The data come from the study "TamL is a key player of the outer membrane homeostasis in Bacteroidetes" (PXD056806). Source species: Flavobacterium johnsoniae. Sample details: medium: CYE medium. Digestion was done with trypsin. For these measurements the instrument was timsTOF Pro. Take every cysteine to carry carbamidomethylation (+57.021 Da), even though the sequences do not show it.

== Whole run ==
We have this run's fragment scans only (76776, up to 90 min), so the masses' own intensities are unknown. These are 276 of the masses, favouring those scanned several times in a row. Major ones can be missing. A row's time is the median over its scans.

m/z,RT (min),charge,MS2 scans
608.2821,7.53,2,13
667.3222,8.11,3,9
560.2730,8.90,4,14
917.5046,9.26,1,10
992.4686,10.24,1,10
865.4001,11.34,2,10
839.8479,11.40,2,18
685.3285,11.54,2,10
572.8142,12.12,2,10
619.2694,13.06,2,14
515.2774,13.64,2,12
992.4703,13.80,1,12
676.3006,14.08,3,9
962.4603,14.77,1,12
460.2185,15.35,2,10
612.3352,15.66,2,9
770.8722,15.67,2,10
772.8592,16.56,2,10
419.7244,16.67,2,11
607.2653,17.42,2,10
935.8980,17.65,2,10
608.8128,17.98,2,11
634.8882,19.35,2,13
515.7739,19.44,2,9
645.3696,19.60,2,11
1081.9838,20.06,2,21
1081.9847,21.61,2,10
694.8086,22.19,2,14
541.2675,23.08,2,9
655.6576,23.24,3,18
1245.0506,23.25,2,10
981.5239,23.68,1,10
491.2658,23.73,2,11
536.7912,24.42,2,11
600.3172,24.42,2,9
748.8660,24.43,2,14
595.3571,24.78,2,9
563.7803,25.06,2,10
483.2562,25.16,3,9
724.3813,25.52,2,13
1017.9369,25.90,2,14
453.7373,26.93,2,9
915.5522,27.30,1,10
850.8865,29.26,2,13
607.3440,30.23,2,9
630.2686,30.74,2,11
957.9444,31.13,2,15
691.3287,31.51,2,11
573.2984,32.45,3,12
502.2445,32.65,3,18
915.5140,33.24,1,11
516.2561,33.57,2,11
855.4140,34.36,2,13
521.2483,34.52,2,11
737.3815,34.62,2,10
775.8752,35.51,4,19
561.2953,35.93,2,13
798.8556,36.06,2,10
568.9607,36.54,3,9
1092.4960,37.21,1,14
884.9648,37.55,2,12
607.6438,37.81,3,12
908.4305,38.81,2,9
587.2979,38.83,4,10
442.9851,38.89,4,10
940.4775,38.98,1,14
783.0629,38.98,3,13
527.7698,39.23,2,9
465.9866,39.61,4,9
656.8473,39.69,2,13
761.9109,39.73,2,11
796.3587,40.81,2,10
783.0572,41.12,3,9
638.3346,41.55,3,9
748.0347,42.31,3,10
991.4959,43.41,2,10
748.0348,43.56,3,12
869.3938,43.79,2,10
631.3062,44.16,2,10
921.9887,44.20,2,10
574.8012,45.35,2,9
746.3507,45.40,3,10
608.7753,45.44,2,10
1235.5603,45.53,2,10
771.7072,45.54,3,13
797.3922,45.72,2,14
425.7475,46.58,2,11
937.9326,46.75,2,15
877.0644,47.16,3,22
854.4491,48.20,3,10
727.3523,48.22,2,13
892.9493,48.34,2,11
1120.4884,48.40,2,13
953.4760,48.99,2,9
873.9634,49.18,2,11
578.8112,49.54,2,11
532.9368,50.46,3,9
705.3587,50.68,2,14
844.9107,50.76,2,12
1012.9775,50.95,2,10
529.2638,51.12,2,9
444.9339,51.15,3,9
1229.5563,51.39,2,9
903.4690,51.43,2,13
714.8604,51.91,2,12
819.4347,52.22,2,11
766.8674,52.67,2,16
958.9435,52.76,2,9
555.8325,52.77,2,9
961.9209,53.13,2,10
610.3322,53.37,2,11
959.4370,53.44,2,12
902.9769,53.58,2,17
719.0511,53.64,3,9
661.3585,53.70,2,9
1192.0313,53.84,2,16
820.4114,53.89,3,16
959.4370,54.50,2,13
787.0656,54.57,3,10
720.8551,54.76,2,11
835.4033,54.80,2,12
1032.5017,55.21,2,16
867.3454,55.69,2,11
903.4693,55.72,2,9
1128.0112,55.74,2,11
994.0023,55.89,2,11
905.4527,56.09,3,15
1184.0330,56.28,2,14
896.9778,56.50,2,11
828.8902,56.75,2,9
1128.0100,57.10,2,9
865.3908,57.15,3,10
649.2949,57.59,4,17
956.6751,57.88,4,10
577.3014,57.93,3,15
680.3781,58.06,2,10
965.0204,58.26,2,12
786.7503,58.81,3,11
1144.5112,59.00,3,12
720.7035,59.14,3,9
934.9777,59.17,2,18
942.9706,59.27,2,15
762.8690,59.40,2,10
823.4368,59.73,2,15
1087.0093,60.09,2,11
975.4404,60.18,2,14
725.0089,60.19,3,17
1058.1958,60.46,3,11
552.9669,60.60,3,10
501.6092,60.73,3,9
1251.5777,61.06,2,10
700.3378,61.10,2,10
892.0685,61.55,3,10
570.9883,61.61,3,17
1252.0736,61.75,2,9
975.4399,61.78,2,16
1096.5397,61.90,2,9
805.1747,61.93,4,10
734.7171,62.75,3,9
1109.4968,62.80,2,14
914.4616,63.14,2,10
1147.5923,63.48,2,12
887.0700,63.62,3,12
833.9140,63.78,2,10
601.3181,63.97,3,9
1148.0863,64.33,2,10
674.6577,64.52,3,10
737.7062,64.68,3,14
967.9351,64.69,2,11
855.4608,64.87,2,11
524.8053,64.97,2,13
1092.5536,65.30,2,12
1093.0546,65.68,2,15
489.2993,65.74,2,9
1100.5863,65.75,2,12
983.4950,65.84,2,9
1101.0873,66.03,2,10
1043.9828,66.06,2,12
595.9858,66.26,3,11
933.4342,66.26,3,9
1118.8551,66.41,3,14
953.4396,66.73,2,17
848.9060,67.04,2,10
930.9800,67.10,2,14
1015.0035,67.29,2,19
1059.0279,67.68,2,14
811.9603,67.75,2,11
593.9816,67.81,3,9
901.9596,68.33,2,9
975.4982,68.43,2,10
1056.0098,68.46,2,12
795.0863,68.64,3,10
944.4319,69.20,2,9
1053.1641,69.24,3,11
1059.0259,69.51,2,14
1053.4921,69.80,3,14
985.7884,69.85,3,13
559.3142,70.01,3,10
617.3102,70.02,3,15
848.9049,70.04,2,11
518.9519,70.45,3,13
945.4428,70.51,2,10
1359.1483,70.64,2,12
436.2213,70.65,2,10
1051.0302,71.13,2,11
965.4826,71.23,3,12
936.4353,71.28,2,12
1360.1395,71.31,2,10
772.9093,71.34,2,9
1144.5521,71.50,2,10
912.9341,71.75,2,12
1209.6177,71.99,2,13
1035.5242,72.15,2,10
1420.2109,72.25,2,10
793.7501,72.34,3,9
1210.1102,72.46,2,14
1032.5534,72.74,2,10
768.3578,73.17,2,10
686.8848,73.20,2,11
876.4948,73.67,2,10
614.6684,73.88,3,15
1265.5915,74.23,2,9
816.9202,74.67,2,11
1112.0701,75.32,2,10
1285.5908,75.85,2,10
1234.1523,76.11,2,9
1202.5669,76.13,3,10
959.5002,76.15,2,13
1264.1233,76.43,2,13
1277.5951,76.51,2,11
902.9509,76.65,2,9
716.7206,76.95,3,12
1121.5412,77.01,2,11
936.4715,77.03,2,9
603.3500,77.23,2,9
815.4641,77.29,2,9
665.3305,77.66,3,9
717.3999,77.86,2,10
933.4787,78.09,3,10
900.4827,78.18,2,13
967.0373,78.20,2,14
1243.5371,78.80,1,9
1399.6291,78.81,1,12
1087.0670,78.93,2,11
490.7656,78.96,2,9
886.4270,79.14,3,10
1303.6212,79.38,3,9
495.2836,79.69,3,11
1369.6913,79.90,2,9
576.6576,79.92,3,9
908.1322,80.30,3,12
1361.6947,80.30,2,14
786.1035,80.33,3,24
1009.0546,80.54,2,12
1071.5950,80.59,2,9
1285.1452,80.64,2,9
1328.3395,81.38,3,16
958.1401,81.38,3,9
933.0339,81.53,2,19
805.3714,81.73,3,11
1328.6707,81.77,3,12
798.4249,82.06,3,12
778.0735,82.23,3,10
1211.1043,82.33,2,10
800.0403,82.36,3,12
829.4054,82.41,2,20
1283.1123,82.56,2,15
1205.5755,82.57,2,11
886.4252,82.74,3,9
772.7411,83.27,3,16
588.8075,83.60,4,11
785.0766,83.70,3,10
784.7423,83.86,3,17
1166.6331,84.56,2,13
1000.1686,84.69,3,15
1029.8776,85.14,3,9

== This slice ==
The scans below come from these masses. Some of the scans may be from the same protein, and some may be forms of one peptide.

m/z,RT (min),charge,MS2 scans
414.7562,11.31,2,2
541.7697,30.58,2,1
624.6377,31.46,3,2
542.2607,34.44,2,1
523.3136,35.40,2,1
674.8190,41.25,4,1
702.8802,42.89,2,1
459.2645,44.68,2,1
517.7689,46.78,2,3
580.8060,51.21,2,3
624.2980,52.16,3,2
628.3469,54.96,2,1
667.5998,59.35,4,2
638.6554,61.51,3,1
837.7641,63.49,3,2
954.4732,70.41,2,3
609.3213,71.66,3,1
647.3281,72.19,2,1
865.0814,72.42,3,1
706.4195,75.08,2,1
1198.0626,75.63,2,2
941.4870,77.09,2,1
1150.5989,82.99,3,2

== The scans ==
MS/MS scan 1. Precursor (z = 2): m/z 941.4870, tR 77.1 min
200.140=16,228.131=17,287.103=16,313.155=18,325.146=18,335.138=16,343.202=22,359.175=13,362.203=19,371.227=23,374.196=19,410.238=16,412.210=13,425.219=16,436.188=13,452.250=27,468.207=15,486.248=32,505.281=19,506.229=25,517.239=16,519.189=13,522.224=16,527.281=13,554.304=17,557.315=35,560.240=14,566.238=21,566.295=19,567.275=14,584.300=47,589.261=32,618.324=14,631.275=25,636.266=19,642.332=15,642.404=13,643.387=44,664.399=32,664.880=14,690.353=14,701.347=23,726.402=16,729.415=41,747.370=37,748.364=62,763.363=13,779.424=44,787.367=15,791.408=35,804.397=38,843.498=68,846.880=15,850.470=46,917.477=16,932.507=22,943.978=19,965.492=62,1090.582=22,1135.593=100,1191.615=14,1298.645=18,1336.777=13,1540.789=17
Fragment assignments: 452.250: y4; 664.399: y6 +IV; 779.424: y7 +D; 850.470: y8 +A; 965.492: y9 +D; 1135.593: y11 +GI; 1298.645: y12 +Y; 1540.789: y14 +EL; 584.300: b6; 747.370: b7 +Y; 804.397: b8 +G; 917.477: b9 +I; 325.146: b4-NH3; 566.295: b6-H2O; 567.275: b6-NH3; 787.367: b8-NH3
Shortlist:
  GGVQELYGIDADIVTFGK (0.99)
From: Glutamate-1-semialdehyde 2,1-aminomutase (hemL, A5FIM3)

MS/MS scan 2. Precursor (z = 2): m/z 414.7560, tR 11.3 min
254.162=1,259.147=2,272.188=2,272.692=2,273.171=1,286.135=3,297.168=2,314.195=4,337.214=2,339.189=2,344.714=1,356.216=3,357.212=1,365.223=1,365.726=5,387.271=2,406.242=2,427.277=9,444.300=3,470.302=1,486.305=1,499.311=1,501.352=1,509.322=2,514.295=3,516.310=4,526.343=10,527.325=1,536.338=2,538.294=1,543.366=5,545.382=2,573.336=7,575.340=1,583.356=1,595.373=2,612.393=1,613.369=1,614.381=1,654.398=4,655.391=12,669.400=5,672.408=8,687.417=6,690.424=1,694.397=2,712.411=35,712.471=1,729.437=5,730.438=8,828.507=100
Fragment assignments: 444.300: y3 +LRR; 543.366: y4 +V; 272.188: y4++; 672.408: y5 +E; 729.437: y6 +G; 365.223: y6++; 286.135: b3 +VGE; 654.398: b6 +VLR; 314.195: y2-NH3; 427.277: y3-NH3; 526.343: y4-NH3; 655.391: y5-NH3; 712.411: y6-NH3; 356.216: y6-H2O++; 406.242: p-NH3++
Shortlist:
  VGEVLRR (0.98)
From: Large ribosomal subunit protein uL6 (rplF, A5FN06)

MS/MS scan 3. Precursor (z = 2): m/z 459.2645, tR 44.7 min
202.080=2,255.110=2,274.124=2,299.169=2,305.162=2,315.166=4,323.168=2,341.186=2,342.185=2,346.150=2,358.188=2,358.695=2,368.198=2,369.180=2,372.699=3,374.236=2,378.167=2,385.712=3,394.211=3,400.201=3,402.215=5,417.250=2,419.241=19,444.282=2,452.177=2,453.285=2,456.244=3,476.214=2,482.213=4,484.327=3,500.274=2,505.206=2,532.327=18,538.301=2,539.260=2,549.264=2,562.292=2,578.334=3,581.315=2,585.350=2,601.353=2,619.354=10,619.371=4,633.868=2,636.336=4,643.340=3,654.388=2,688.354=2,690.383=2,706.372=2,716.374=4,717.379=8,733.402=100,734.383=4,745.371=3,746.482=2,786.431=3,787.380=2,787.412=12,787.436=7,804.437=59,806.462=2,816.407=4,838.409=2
Fragment assignments: 419.241: y3 +MLR; 532.327: y4 +L; 619.354: y5 +S; 733.402: y6 +N; 804.437: y7 +A; 299.169: b3 +LAN; 402.215: y3-NH3; 601.353: y5-H2O; 716.374: y6-NH3; 358.695: y6-NH3++; 786.431: y7-H2O; 787.412: y7-NH3; 394.211: y7-NH3++; 368.198: b4-H2O; 369.180: b4-NH3; 202.080: int(NS); 315.166: int(NSL)
Shortlist:
  LANSLMLR (0.99)
From: RagB/SusD domain protein (Fjoh_2712, A5FGD1)

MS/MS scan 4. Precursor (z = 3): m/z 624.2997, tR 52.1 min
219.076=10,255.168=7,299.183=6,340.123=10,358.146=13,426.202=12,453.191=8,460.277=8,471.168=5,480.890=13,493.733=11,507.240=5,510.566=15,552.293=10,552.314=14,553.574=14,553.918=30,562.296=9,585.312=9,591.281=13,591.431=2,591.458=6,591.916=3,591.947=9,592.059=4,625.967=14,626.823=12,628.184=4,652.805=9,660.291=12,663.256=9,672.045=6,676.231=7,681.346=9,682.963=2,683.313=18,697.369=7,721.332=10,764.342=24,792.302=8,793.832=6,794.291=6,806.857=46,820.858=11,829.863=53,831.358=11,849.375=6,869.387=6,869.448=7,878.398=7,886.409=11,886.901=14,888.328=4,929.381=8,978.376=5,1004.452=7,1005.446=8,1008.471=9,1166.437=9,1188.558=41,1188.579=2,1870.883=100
Fragment assignments: 552.293: y4; 681.346: y5 +E; 1188.558: y9; 764.342: y12++ +SHD; 829.863: y13++ +M; 553.574: y13+++; 886.409: y14++ +L; 683.313: b6; 1004.452: b9 +PSH; 660.291: b11++ +WE; 820.858: y13-H2O++; 849.375: b8-H2O; 493.733: b9-H2O++; 340.123: int(SHD)
Shortlist:
  VLMSHDPSHWEYEIK (0.99)
From: Calcineurin-like phosphoesterase domain-containing protein (SAMN05444388_101305, A0A1M6RAF8)

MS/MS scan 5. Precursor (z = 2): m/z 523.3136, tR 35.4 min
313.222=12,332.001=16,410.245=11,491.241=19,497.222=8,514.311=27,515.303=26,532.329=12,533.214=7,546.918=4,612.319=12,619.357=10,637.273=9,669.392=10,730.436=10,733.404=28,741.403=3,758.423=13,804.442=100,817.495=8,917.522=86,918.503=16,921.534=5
Relative to scan 3, the neutral mass is about 128.10 Da heavier. Shared peaks include scan 3's y4, y5, y6 and y7.
Fragment assignments: 532.329: y4; 619.357: y5 +S; 733.404: y6 +N; 804.442: y7 +A; 917.522: y8 +L; 313.222: b3 +KLA; 758.423: b7; 515.303: y4-NH3; 410.245: b4-NH3; 741.403: b7-NH3; 514.311: p-H2O++
Shortlist:
  KLANSLMLR (0.99)
From: RagB/SusD domain protein (Fjoh_2712, A5FGD1)

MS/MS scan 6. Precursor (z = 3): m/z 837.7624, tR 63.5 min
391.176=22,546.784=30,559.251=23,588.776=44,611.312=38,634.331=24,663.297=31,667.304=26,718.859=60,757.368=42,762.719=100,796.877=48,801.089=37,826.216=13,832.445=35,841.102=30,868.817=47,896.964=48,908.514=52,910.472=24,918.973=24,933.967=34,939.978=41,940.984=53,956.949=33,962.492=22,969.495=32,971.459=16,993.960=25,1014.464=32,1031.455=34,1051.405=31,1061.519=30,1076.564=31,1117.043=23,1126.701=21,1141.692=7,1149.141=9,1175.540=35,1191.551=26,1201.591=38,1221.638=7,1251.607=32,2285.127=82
Fragment assignments: 546.784: y9++; 1221.638: y10 +E; 611.312: y10++; 718.859: y12++ +TN; 939.978: y16++; 1061.519: y18++ +DQ; 2285.127: y19 +Y; 962.492: b8
Shortlist:
  LIYDQSELITNEANYKEAIQR (0.90)
From: RagB/SusD domain protein (Fjoh_2712, A5FGD1)

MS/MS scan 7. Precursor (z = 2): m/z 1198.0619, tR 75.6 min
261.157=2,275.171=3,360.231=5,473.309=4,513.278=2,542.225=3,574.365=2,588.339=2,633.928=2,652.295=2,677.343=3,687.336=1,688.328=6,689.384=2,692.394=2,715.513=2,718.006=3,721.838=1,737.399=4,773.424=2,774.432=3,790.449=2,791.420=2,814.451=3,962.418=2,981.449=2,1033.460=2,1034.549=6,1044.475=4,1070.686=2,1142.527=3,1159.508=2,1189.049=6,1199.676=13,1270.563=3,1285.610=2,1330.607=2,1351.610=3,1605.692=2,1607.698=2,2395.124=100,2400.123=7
Fragment assignments: 275.171: y2 +QK; 687.336: y6; 1044.475: y9 +EDL; 1159.508: y10 +D; 1605.692: y14; 261.157: b2 +IF; 360.231: b3 +V; 473.309: b4 +I; 588.339: b5 +D; 689.384: b6 +T; 790.449: b7 +T; 1034.549: b9 +PF; 1189.049: p-H2O++; 2395.124: p
Shortlist:
  IFVIDTTPFSDDEDLPADEQK (0.99)
From: Peptide deformylase (def, A5FGV5)

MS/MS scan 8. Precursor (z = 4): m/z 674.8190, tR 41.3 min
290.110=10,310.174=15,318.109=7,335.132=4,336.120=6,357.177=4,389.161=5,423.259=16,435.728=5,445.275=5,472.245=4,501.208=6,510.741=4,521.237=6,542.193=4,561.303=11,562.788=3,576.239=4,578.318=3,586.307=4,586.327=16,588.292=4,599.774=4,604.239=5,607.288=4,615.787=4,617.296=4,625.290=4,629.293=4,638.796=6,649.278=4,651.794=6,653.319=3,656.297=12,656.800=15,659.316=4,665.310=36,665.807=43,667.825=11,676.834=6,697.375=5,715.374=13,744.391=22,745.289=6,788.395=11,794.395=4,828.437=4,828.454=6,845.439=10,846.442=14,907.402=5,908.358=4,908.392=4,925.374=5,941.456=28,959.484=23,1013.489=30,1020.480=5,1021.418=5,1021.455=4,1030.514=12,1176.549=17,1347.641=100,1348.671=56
Fragment assignments: 310.174: y2 +YK; 794.395: y6; 941.456: b9; 1020.480: b18++; 1021.418: y8-NH3
Shortlist:
  GPSMDPEVKRLAMM[+15.9949]VEDHPYSYK (0.30)
  GPSMDPEVKRLAM[+15.9949]MVEDHPYSYK (0.25)
  GPSM[+15.9949]DPEVKRLAMMVEDHPYSYK (0.05)
These differ only in where the modification sits.
From: DNA ligase (ATP) (BKM63_15710, A0A1J7BR10), if the peptide is right

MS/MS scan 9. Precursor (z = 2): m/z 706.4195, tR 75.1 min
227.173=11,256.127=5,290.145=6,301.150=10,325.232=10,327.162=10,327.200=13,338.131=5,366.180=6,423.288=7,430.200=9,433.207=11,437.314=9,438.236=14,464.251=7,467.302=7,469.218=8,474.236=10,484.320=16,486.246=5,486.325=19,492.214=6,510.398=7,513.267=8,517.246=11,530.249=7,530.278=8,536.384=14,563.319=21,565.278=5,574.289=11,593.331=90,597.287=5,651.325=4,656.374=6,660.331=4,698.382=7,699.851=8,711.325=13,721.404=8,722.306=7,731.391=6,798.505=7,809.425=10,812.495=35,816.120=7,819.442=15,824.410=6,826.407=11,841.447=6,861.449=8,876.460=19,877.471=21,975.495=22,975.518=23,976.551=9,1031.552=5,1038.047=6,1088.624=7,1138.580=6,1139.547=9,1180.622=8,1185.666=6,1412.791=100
Fragment assignments: 484.320: y4; 656.374: y6 +GD; 819.442: y7 +Y; 876.460: y8 +G; 975.518: y9 +V; 1088.624: y10 +I; 1185.666: y11 +P; 593.331: y11++; 227.173: b2 +IL; 437.314: b4 +PI; 536.384: b5 +V; 467.302: y4-NH3; 877.471: y8 iso1
Shortlist:
  ILPIVGYGDPVLR (0.99)
From: Peptide deformylase (def, A5FGV5)

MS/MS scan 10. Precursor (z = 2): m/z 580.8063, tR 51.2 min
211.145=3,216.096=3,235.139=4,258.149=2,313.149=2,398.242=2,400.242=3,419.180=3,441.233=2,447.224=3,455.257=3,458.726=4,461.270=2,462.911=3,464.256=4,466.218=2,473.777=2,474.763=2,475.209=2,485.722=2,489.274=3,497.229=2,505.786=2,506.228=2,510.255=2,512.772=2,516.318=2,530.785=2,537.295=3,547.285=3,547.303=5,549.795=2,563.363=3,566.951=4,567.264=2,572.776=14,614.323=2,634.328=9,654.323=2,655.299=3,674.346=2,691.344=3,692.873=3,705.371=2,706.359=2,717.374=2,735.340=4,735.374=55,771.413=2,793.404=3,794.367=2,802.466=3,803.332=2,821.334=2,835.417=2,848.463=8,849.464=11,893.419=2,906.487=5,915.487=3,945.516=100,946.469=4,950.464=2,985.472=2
Fragment assignments: 547.303: y4; 634.328: y5 +S; 735.374: y6 +T; 848.463: y7 +I; 945.516: y8 +P; 216.096: b2 +TN; 313.149: b3 +P; 614.323: b6 +ITS; 717.374: y6-H2O; 464.256: y8-H2O++; 510.255: b5-NH3; 211.145: int(PI)
Shortlist:
  TNPITSSWVR (0.99)
From: RagB/SusD domain protein (Fjoh_2712, A5FGD1)

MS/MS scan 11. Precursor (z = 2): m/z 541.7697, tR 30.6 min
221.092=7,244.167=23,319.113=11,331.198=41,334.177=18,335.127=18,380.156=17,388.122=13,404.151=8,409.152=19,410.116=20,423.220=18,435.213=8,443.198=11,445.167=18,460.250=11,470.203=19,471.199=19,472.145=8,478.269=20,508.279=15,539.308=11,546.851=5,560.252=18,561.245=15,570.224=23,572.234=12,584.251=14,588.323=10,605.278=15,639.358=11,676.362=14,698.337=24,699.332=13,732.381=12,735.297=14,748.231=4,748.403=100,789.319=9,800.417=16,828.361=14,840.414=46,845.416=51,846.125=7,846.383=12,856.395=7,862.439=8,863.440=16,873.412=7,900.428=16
Fragment assignments: 244.167: y2 +PK; 331.198: y3 +S; 478.269: y4 +F; 748.403: y7 +GNV; 862.439: y8 +N; 221.092: b2 +GY; 605.278: b6; 460.250: y4-H2O; 845.416: y8-NH3; 423.220: y8-NH3++; 334.177: int(VFS)
Shortlist:
  GYNGNVFSPK (0.99)
From: RagB/SusD domain protein (Fjoh_2712, A5FGD1)

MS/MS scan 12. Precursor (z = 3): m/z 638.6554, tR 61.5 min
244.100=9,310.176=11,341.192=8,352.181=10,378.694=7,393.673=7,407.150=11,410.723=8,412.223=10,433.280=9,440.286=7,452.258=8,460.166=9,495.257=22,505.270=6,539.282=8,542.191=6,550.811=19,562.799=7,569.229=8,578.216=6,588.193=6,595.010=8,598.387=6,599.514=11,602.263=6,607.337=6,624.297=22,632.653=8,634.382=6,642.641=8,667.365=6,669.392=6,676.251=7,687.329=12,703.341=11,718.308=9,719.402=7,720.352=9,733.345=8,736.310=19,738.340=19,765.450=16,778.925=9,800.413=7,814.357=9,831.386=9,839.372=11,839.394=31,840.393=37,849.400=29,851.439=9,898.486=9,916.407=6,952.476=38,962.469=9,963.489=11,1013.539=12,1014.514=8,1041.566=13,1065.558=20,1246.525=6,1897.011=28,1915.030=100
Fragment assignments: 310.176: y2 +YK; 495.257: y4 +AN; 624.297: y5 +E; 738.340: y6 +N; 839.394: y7 +T; 952.476: y8 +I; 1065.558: y9 +L; 505.270: b4; 720.352: b6 +QS; 849.400: b7 +E; 962.469: b8 +L; 703.341: b6-NH3; 831.386: b7-H2O; 632.653: p-H2O+++; 460.166: int(DQSE)
Shortlist:
  LIYDQSELITNEANYK (0.99)
From: RagB/SusD domain protein (Fjoh_2712, A5FGD1)

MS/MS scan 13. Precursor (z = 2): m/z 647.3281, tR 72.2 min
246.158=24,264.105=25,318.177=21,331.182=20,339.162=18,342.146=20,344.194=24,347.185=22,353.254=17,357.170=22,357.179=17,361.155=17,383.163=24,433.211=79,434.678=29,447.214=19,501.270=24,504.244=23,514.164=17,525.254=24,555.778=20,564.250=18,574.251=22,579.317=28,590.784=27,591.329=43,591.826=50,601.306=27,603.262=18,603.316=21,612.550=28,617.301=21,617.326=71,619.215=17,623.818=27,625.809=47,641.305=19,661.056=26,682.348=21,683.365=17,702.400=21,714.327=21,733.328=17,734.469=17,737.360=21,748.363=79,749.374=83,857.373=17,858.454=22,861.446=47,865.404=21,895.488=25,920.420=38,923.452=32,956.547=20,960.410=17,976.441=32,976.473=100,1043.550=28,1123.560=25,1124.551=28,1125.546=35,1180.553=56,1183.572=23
Fragment assignments: 504.244: y4; 617.326: y5 +L; 748.363: y6 +M; 861.446: y7 +L; 976.473: y8 +D; 1123.560: y9 +F; 1180.553: y10 +G; 590.784: y10++; 318.177: b3 +IGF; 433.211: b4 +D
Shortlist:
  IGFDLMLNENK (0.99)
From: Calcineurin-like phosphoesterase domain-containing protein (SAMN05444388_101305, A0A1M6RAF8)

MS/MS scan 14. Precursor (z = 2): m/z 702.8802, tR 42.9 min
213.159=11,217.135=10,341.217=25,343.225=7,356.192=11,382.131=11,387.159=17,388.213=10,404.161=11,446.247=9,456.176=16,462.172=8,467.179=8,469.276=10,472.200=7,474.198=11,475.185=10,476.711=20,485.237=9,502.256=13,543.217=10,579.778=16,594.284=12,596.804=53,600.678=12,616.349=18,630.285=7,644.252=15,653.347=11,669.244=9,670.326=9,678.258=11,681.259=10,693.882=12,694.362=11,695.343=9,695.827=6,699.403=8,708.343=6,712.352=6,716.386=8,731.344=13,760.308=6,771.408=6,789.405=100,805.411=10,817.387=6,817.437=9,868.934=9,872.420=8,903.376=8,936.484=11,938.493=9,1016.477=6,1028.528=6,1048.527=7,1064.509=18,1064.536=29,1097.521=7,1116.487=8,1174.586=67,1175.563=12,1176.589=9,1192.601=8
Fragment assignments: 388.213: y4; 502.256: y6 +GG; 789.405: y9 +SSL; 936.484: y10 +F; 1064.536: y11 +Q; 1192.601: y12 +Q; 596.804: y12++; 213.159: b2 +IV; 341.217: b3 +Q; 469.276: b4 +Q; 616.349: b5 +F; 485.237: y6-NH3; 771.408: y9-H2O; 1174.586: y12-H2O; 1175.563: y12-NH3; 693.882: p-H2O++; 694.362: p-NH3++; 356.192: int(VQQ)
Shortlist:
  IVQQFSSLGGPGSK (0.90)
From: RagB/SusD domain protein (Fjoh_2712, A5FGD1)

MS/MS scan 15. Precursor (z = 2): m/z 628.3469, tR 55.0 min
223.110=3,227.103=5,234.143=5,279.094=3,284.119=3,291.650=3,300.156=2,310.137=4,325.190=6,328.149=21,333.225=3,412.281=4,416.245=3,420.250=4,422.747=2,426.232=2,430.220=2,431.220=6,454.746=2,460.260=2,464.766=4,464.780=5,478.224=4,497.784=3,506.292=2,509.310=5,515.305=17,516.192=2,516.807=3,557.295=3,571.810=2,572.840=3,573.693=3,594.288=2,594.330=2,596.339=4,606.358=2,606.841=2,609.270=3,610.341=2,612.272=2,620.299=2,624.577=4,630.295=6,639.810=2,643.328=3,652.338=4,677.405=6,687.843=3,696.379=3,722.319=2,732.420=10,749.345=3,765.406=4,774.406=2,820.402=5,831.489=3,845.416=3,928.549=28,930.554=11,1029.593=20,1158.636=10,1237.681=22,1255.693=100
Fragment assignments: 234.143: y2 +SK; 420.250: y4 +SV; 732.420: y7 +QIA; 831.489: y8 +V; 416.245: y8++; 928.549: y9 +P; 464.780: y9++; 1029.593: y10 +T; 515.305: y10++; 1158.636: y11 +E; 227.103: b2 +PE; 328.149: b3 +T; 652.338: b6 +PVQ; 765.406: b7 +I; 506.292: y10-H2O++; 310.137: b3-H2O; 300.156: a3; 1255.693: p; 325.190: int(PVQ); 426.232: int(TPVQ); 509.310: int(PVQIA); 596.339: int(PVQIAS)
Shortlist:
  PETPVQIASVSK (0.99)
From: CubicO group peptidase, beta-lactamase class C family (SAMN05444388_102346, A0A1M5J2I6)

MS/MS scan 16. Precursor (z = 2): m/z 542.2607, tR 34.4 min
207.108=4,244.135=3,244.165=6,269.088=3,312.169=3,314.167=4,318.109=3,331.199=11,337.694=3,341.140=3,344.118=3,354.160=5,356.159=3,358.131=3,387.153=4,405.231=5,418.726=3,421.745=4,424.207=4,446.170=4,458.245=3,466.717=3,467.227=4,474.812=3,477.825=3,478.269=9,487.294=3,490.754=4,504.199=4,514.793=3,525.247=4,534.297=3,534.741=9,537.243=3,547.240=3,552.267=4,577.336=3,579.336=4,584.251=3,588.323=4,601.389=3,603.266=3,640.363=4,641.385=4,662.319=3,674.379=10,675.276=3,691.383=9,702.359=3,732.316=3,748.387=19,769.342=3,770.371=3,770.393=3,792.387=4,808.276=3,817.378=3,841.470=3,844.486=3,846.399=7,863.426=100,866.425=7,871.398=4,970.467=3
Compared with scan 11, the neutral mass is about 0.98 Da heavier. Recurring here: scan 11's y2, y3, y4 and y7. Moved by the same mass: that scan's y8 to 863.426.
Fragment assignments: 244.165: y2 +PK; 331.199: y3 +S; 478.269: y4 +F; 577.336: y5 +V; 691.383: y6 +N; 748.387: y7 +G; 863.426: y8 +N[+0.9840]; 314.167: y3-NH3; 846.399: y8-NH3; 318.109: b3-H2O
Shortlist:
  GYN[+0.9840]GNVFSPK (0.90)
From: RagB/SusD domain protein (Fjoh_2712, A5FGD1)

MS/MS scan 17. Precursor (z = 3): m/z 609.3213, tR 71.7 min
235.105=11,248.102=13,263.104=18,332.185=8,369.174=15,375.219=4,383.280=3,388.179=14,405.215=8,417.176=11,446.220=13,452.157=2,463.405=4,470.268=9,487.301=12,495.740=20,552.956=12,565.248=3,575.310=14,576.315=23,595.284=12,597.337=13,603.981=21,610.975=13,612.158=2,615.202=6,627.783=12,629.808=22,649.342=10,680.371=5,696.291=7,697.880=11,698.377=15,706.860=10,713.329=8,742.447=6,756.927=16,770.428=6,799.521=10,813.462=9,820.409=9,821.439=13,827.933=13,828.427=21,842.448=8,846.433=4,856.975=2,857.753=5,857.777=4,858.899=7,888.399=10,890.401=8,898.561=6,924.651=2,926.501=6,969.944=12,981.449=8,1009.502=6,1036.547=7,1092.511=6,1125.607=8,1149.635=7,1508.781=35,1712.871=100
Relative to scan 13, the neutral mass is about 532.30 Da heavier. Moved by the same mass: scan 13's y4 to 1036.547 (y8 here), y5 to 1149.635 (y9 here), y8 to 1508.781 (y12 here), y10 to 1712.871 (y14 here).
Fragment assignments: 1036.547: y8; 1149.635: y9 +L; 575.310: y9++; 1508.781: y12 +DLM; 828.427: y13++ +F; 1712.871: y14 +G; 629.808: b11-NH3++; 405.215: int(YIQ)
Shortlist:
  IGFDLMLNENKYIQK (0.90)
From: Calcineurin-like phosphoesterase domain-containing protein (SAMN05444388_101305, A0A1M6RAF8)

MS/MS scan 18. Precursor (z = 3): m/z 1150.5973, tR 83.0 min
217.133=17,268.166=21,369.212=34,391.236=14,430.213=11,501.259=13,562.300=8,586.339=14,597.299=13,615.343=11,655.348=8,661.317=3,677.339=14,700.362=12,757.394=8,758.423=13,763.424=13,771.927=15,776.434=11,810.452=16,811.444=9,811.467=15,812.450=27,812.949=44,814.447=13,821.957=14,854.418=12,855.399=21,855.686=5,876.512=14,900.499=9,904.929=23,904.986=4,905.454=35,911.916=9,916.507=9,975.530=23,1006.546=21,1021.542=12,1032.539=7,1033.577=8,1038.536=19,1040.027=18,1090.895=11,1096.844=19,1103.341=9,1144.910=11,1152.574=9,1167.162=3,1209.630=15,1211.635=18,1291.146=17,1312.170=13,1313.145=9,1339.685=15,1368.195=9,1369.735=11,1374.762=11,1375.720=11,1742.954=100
Fragment assignments: 391.236: y3 +PFK; 655.348: y5 +TY; 854.418: y14++; 904.929: y15++ +T; 1038.536: y18++ +PAV; 1368.195: y24++; 975.530: b9; 1032.539: b10 +G; 1374.762: b13 +DKV; 771.927: b15++ +PA; 1742.954: b17 +VT; 1209.630: b23++; 1291.146: b24++ +Y; 597.299: b6-NH3; 810.452: b8-H2O; 811.444: b8-NH3; 812.450: b16-H2O++; 812.949: b16-NH3++; 1144.910: p-NH3+++; 268.166: int(VPA); 369.212: int(PAVT); 430.213: int(AMNI)
Shortlist:
  AAMNILTIFGDKVPAVTPAEYNTYITTYPFK (0.90)
From: RagB/SusD domain protein (Fjoh_2712, A5FGD1)

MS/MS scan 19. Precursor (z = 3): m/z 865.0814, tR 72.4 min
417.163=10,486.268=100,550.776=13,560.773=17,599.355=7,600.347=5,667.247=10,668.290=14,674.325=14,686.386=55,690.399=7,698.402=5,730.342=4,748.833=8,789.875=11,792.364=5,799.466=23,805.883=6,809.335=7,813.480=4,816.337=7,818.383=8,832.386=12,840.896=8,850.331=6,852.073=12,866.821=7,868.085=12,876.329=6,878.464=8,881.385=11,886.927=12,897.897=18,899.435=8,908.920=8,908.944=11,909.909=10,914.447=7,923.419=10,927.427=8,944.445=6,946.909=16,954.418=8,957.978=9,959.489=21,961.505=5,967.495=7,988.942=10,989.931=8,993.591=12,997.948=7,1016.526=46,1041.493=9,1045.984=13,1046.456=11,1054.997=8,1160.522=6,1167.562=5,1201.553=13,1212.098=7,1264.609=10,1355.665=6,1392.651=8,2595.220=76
Fragment assignments: 486.268: y4; 599.355: y5 +I; 686.386: y6 +S; 799.466: y7 +L; 959.489: y8 +C; 1016.526: y9 +G; 914.447: b8; 550.776: b9++ +W; 897.897: b15++; 954.418: b16++ +L; 997.948: b17++ +S; 1160.522: b20++ +IPD; 988.942: b17-H2O++; 1045.984: b18-NH3++; 1201.553: b21-NH3++
Shortlist:
  IVKEEGEEWSFNEGCLSIPDVR (0.90)
From: Peptide deformylase (def, A5FGV5)

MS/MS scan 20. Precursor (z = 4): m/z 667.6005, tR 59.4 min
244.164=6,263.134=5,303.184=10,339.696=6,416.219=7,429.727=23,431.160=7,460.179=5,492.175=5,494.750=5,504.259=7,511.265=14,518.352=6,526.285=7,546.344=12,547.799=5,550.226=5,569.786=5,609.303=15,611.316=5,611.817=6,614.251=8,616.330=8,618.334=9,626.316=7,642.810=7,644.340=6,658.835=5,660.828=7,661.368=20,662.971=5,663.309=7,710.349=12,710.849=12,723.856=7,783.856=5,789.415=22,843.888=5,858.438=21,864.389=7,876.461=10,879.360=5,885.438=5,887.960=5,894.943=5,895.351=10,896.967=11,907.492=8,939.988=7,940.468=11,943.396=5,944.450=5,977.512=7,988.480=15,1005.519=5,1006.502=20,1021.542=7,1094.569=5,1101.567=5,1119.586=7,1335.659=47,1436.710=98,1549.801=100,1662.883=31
Fragment assignments: 616.330: y5; 907.492: y7 +YK; 1021.542: y8 +N; 511.265: y8++; 611.316: y10++ +EA; 1335.659: y11 +N; 1436.710: y12 +T; 1549.801: y13 +I; 1662.883: y14 +L; 939.988: y16++ +SE; 546.344: b4; 661.368: b5 +D; 789.415: b6 +Q; 876.461: b7 +S; 1005.519: b8 +E; 710.349: y12-NH3++; 887.960: y15-NH3++; 644.340: b5-NH3; 858.438: b7-H2O; 429.727: b7-H2O++; 988.480: b8-NH3; 494.750: b8-NH3++; 1101.567: b9-NH3; 977.512: a8; 611.817: y10++ iso1; 710.849: y12-NH3++ iso1
Shortlist:
  RLIYDQSELITNEANYKEAIQR (0.99)
From: RagB/SusD domain protein (Fjoh_2712, A5FGD1)

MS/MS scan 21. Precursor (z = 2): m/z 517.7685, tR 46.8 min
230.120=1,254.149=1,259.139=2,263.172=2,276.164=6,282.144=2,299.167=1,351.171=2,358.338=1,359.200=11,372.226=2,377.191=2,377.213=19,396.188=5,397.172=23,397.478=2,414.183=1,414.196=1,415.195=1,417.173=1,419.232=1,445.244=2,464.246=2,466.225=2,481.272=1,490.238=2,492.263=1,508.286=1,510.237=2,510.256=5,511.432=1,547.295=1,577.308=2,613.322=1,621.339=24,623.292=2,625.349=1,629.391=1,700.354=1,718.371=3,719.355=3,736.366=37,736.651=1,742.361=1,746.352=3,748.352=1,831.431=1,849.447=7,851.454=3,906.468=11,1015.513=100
Fragment assignments: 276.164: y2 +TR; 377.213: y3 +T; 621.339: y5 +LM; 736.366: y6 +D; 849.447: y7 +L; 906.468: y8 +G; 299.167: b3 +QGL; 414.196: b4 +D; 259.139: y2-NH3; 359.200: y3-H2O; 490.238: y4-H2O; 831.431: y7-H2O; 282.144: b3-NH3; 396.188: b4-H2O; 397.172: b4-NH3; 510.256: b5-NH3
Shortlist:
  QGLDLMTTR (0.99)
From: RagB/SusD domain protein (Fjoh_2712, A5FGD1)

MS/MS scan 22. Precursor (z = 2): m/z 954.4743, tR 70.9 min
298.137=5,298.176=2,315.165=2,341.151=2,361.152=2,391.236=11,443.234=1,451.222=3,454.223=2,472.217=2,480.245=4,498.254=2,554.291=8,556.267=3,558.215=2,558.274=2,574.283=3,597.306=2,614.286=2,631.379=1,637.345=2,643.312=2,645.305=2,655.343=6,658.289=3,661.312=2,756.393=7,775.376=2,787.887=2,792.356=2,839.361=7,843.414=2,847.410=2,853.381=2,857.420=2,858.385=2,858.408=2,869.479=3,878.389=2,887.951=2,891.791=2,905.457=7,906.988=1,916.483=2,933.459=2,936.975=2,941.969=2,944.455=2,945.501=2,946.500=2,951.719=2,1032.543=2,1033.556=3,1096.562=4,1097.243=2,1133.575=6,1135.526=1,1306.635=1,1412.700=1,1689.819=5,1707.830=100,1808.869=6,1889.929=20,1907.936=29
Fragment assignments: 391.236: y3 +PFK; 554.291: y4 +Y; 655.343: y5 +T; 756.393: y6 +T; 869.479: y7 +I; 1032.543: y8 +Y; 1133.575: y9 +T; 1707.830: y14; 1808.869: y15 +T; 298.176: b3 +VTP; 498.254: b5 +AE; 661.312: b6 +Y; 775.376: b7 +N; 637.345: y5-H2O; 1689.819: y14-H2O; 480.245: b5-H2O; 643.312: b6-H2O; 858.408: b8-H2O; 1135.526: b10-NH3; 1907.936: p; 298.137: int(PAE)
Shortlist:
  VTPAEYNTYITTYPFK (0.99)
From: RagB/SusD domain protein (Fjoh_2712, A5FGD1)

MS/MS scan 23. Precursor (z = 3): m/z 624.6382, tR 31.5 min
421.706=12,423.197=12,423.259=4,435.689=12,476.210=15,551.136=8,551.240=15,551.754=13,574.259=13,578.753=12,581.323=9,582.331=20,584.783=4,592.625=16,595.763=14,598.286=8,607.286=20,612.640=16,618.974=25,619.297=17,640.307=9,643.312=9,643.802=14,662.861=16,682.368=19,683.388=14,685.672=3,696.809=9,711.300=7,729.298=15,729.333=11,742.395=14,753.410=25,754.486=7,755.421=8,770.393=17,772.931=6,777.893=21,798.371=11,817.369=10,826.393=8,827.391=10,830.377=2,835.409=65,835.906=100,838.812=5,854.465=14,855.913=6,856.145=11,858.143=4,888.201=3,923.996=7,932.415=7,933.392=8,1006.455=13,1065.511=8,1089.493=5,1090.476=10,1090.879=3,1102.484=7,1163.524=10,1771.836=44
Fragment assignments: 423.259: y3 +YIK; 581.323: y5 +GT; 682.368: y6 +T; 753.410: y7 +A; 854.465: y8 +T; 662.861: y12++; 777.893: y14++ +DD; 835.409: y15++ +D; 817.369: b7; 595.763: b11++; 826.393: y15-H2O++; 1102.484: b10-NH3; 551.240: b10-H2O++; 618.974: p-NH3+++; 835.906: y15++ iso1
Shortlist:
  TTDDDRLNSTATGTYIK (0.99)
From: Outer membrane protein beta-barrel domain-containing protein (Fjoh_2498, A5FGZ4)

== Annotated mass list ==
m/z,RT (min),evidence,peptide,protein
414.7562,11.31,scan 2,VGEVLRR,rplF
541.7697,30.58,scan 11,GYNGNVFSPK,RagB/SusD domain protein (A5FGD1)
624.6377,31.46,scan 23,TTDDDRLNSTATGTYIK,Outer membrane protein beta-barrel domain-containing protein (A5FGZ4)
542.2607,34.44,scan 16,GYN[+0.9840]GNVFSPK,RagB/SusD domain protein (A5FGD1)
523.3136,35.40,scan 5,KLANSLMLR,RagB/SusD domain protein (A5FGD1)
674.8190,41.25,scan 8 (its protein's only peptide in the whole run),GPSMDPEVKRLAMM[+15.9949]VEDHPYSYK (only a guess),"DNA ligase (ATP) (A0A1J7BR10), if the peptide is right (rests on one peptide)"
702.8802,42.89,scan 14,IVQQFSSLGGPGSK,RagB/SusD domain protein (A5FGD1)
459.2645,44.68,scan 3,LANSLMLR,RagB/SusD domain protein (A5FGD1)
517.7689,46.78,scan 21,QGLDLMTTR,RagB/SusD domain protein (A5FGD1)
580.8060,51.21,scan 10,TNPITSSWVR,RagB/SusD domain protein (A5FGD1)
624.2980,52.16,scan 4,VLMSHDPSHWEYEIK,Calcineurin-like phosphoesterase domain-containing protein (A0A1M6RAF8)
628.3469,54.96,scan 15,PETPVQIASVSK,"CubicO group peptidase, beta-lactamase class C family (A0A1M5J2I6)"
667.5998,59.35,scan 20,RLIYDQSELITNEANYKEAIQR,RagB/SusD domain protein (A5FGD1)
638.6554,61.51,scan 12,LIYDQSELITNEANYK,RagB/SusD domain protein (A5FGD1)
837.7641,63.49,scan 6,LIYDQSELITNEANYKEAIQR,RagB/SusD domain protein (A5FGD1)
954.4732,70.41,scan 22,VTPAEYNTYITTYPFK,RagB/SusD domain protein (A5FGD1)
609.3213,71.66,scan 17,IGFDLMLNENKYIQK,Calcineurin-like phosphoesterase domain-containing protein (A0A1M6RAF8)
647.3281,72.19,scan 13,IGFDLMLNENK,Calcineurin-like phosphoesterase domain-containing protein (A0A1M6RAF8)
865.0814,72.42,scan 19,IVKEEGEEWSFNEGCLSIPDVR,def
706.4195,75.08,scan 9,ILPIVGYGDPVLR,def
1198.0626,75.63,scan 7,IFVIDTTPFSDDEDLPADEQK,def
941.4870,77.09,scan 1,GGVQELYGIDADIVTFGK,hemL
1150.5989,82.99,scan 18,AAMNILTIFGDKVPAVTPAEYNTYITTYPFK,RagB/SusD domain protein (A5FGD1)

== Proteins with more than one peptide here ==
- Scans 3, 5, 6, 10, 11, 12, 14, 16, 18, 20, 21 and 22: 11 peptides of RagB/SusD domain protein (Fjoh_2712, A5FGD1). These scans cover residues 70-83, 152-161, 206-214, 260-269, 383-413 and 469-499 of its 504 residues.
- Scans 4, 13 and 17: 3 peptides of Calcineurin-like phosphoesterase domain-containing protein (SAMN05444388_101305, A0A1M6RAF8). These scans cover residues 263-277 and 314-328 of its 411 residues.
- Scans 7, 9 and 19: 3 peptides of Peptide deformylase (def, A5FGV5). These scans cover residues 2-14, 57-77 and 91-112 of its 196 residues.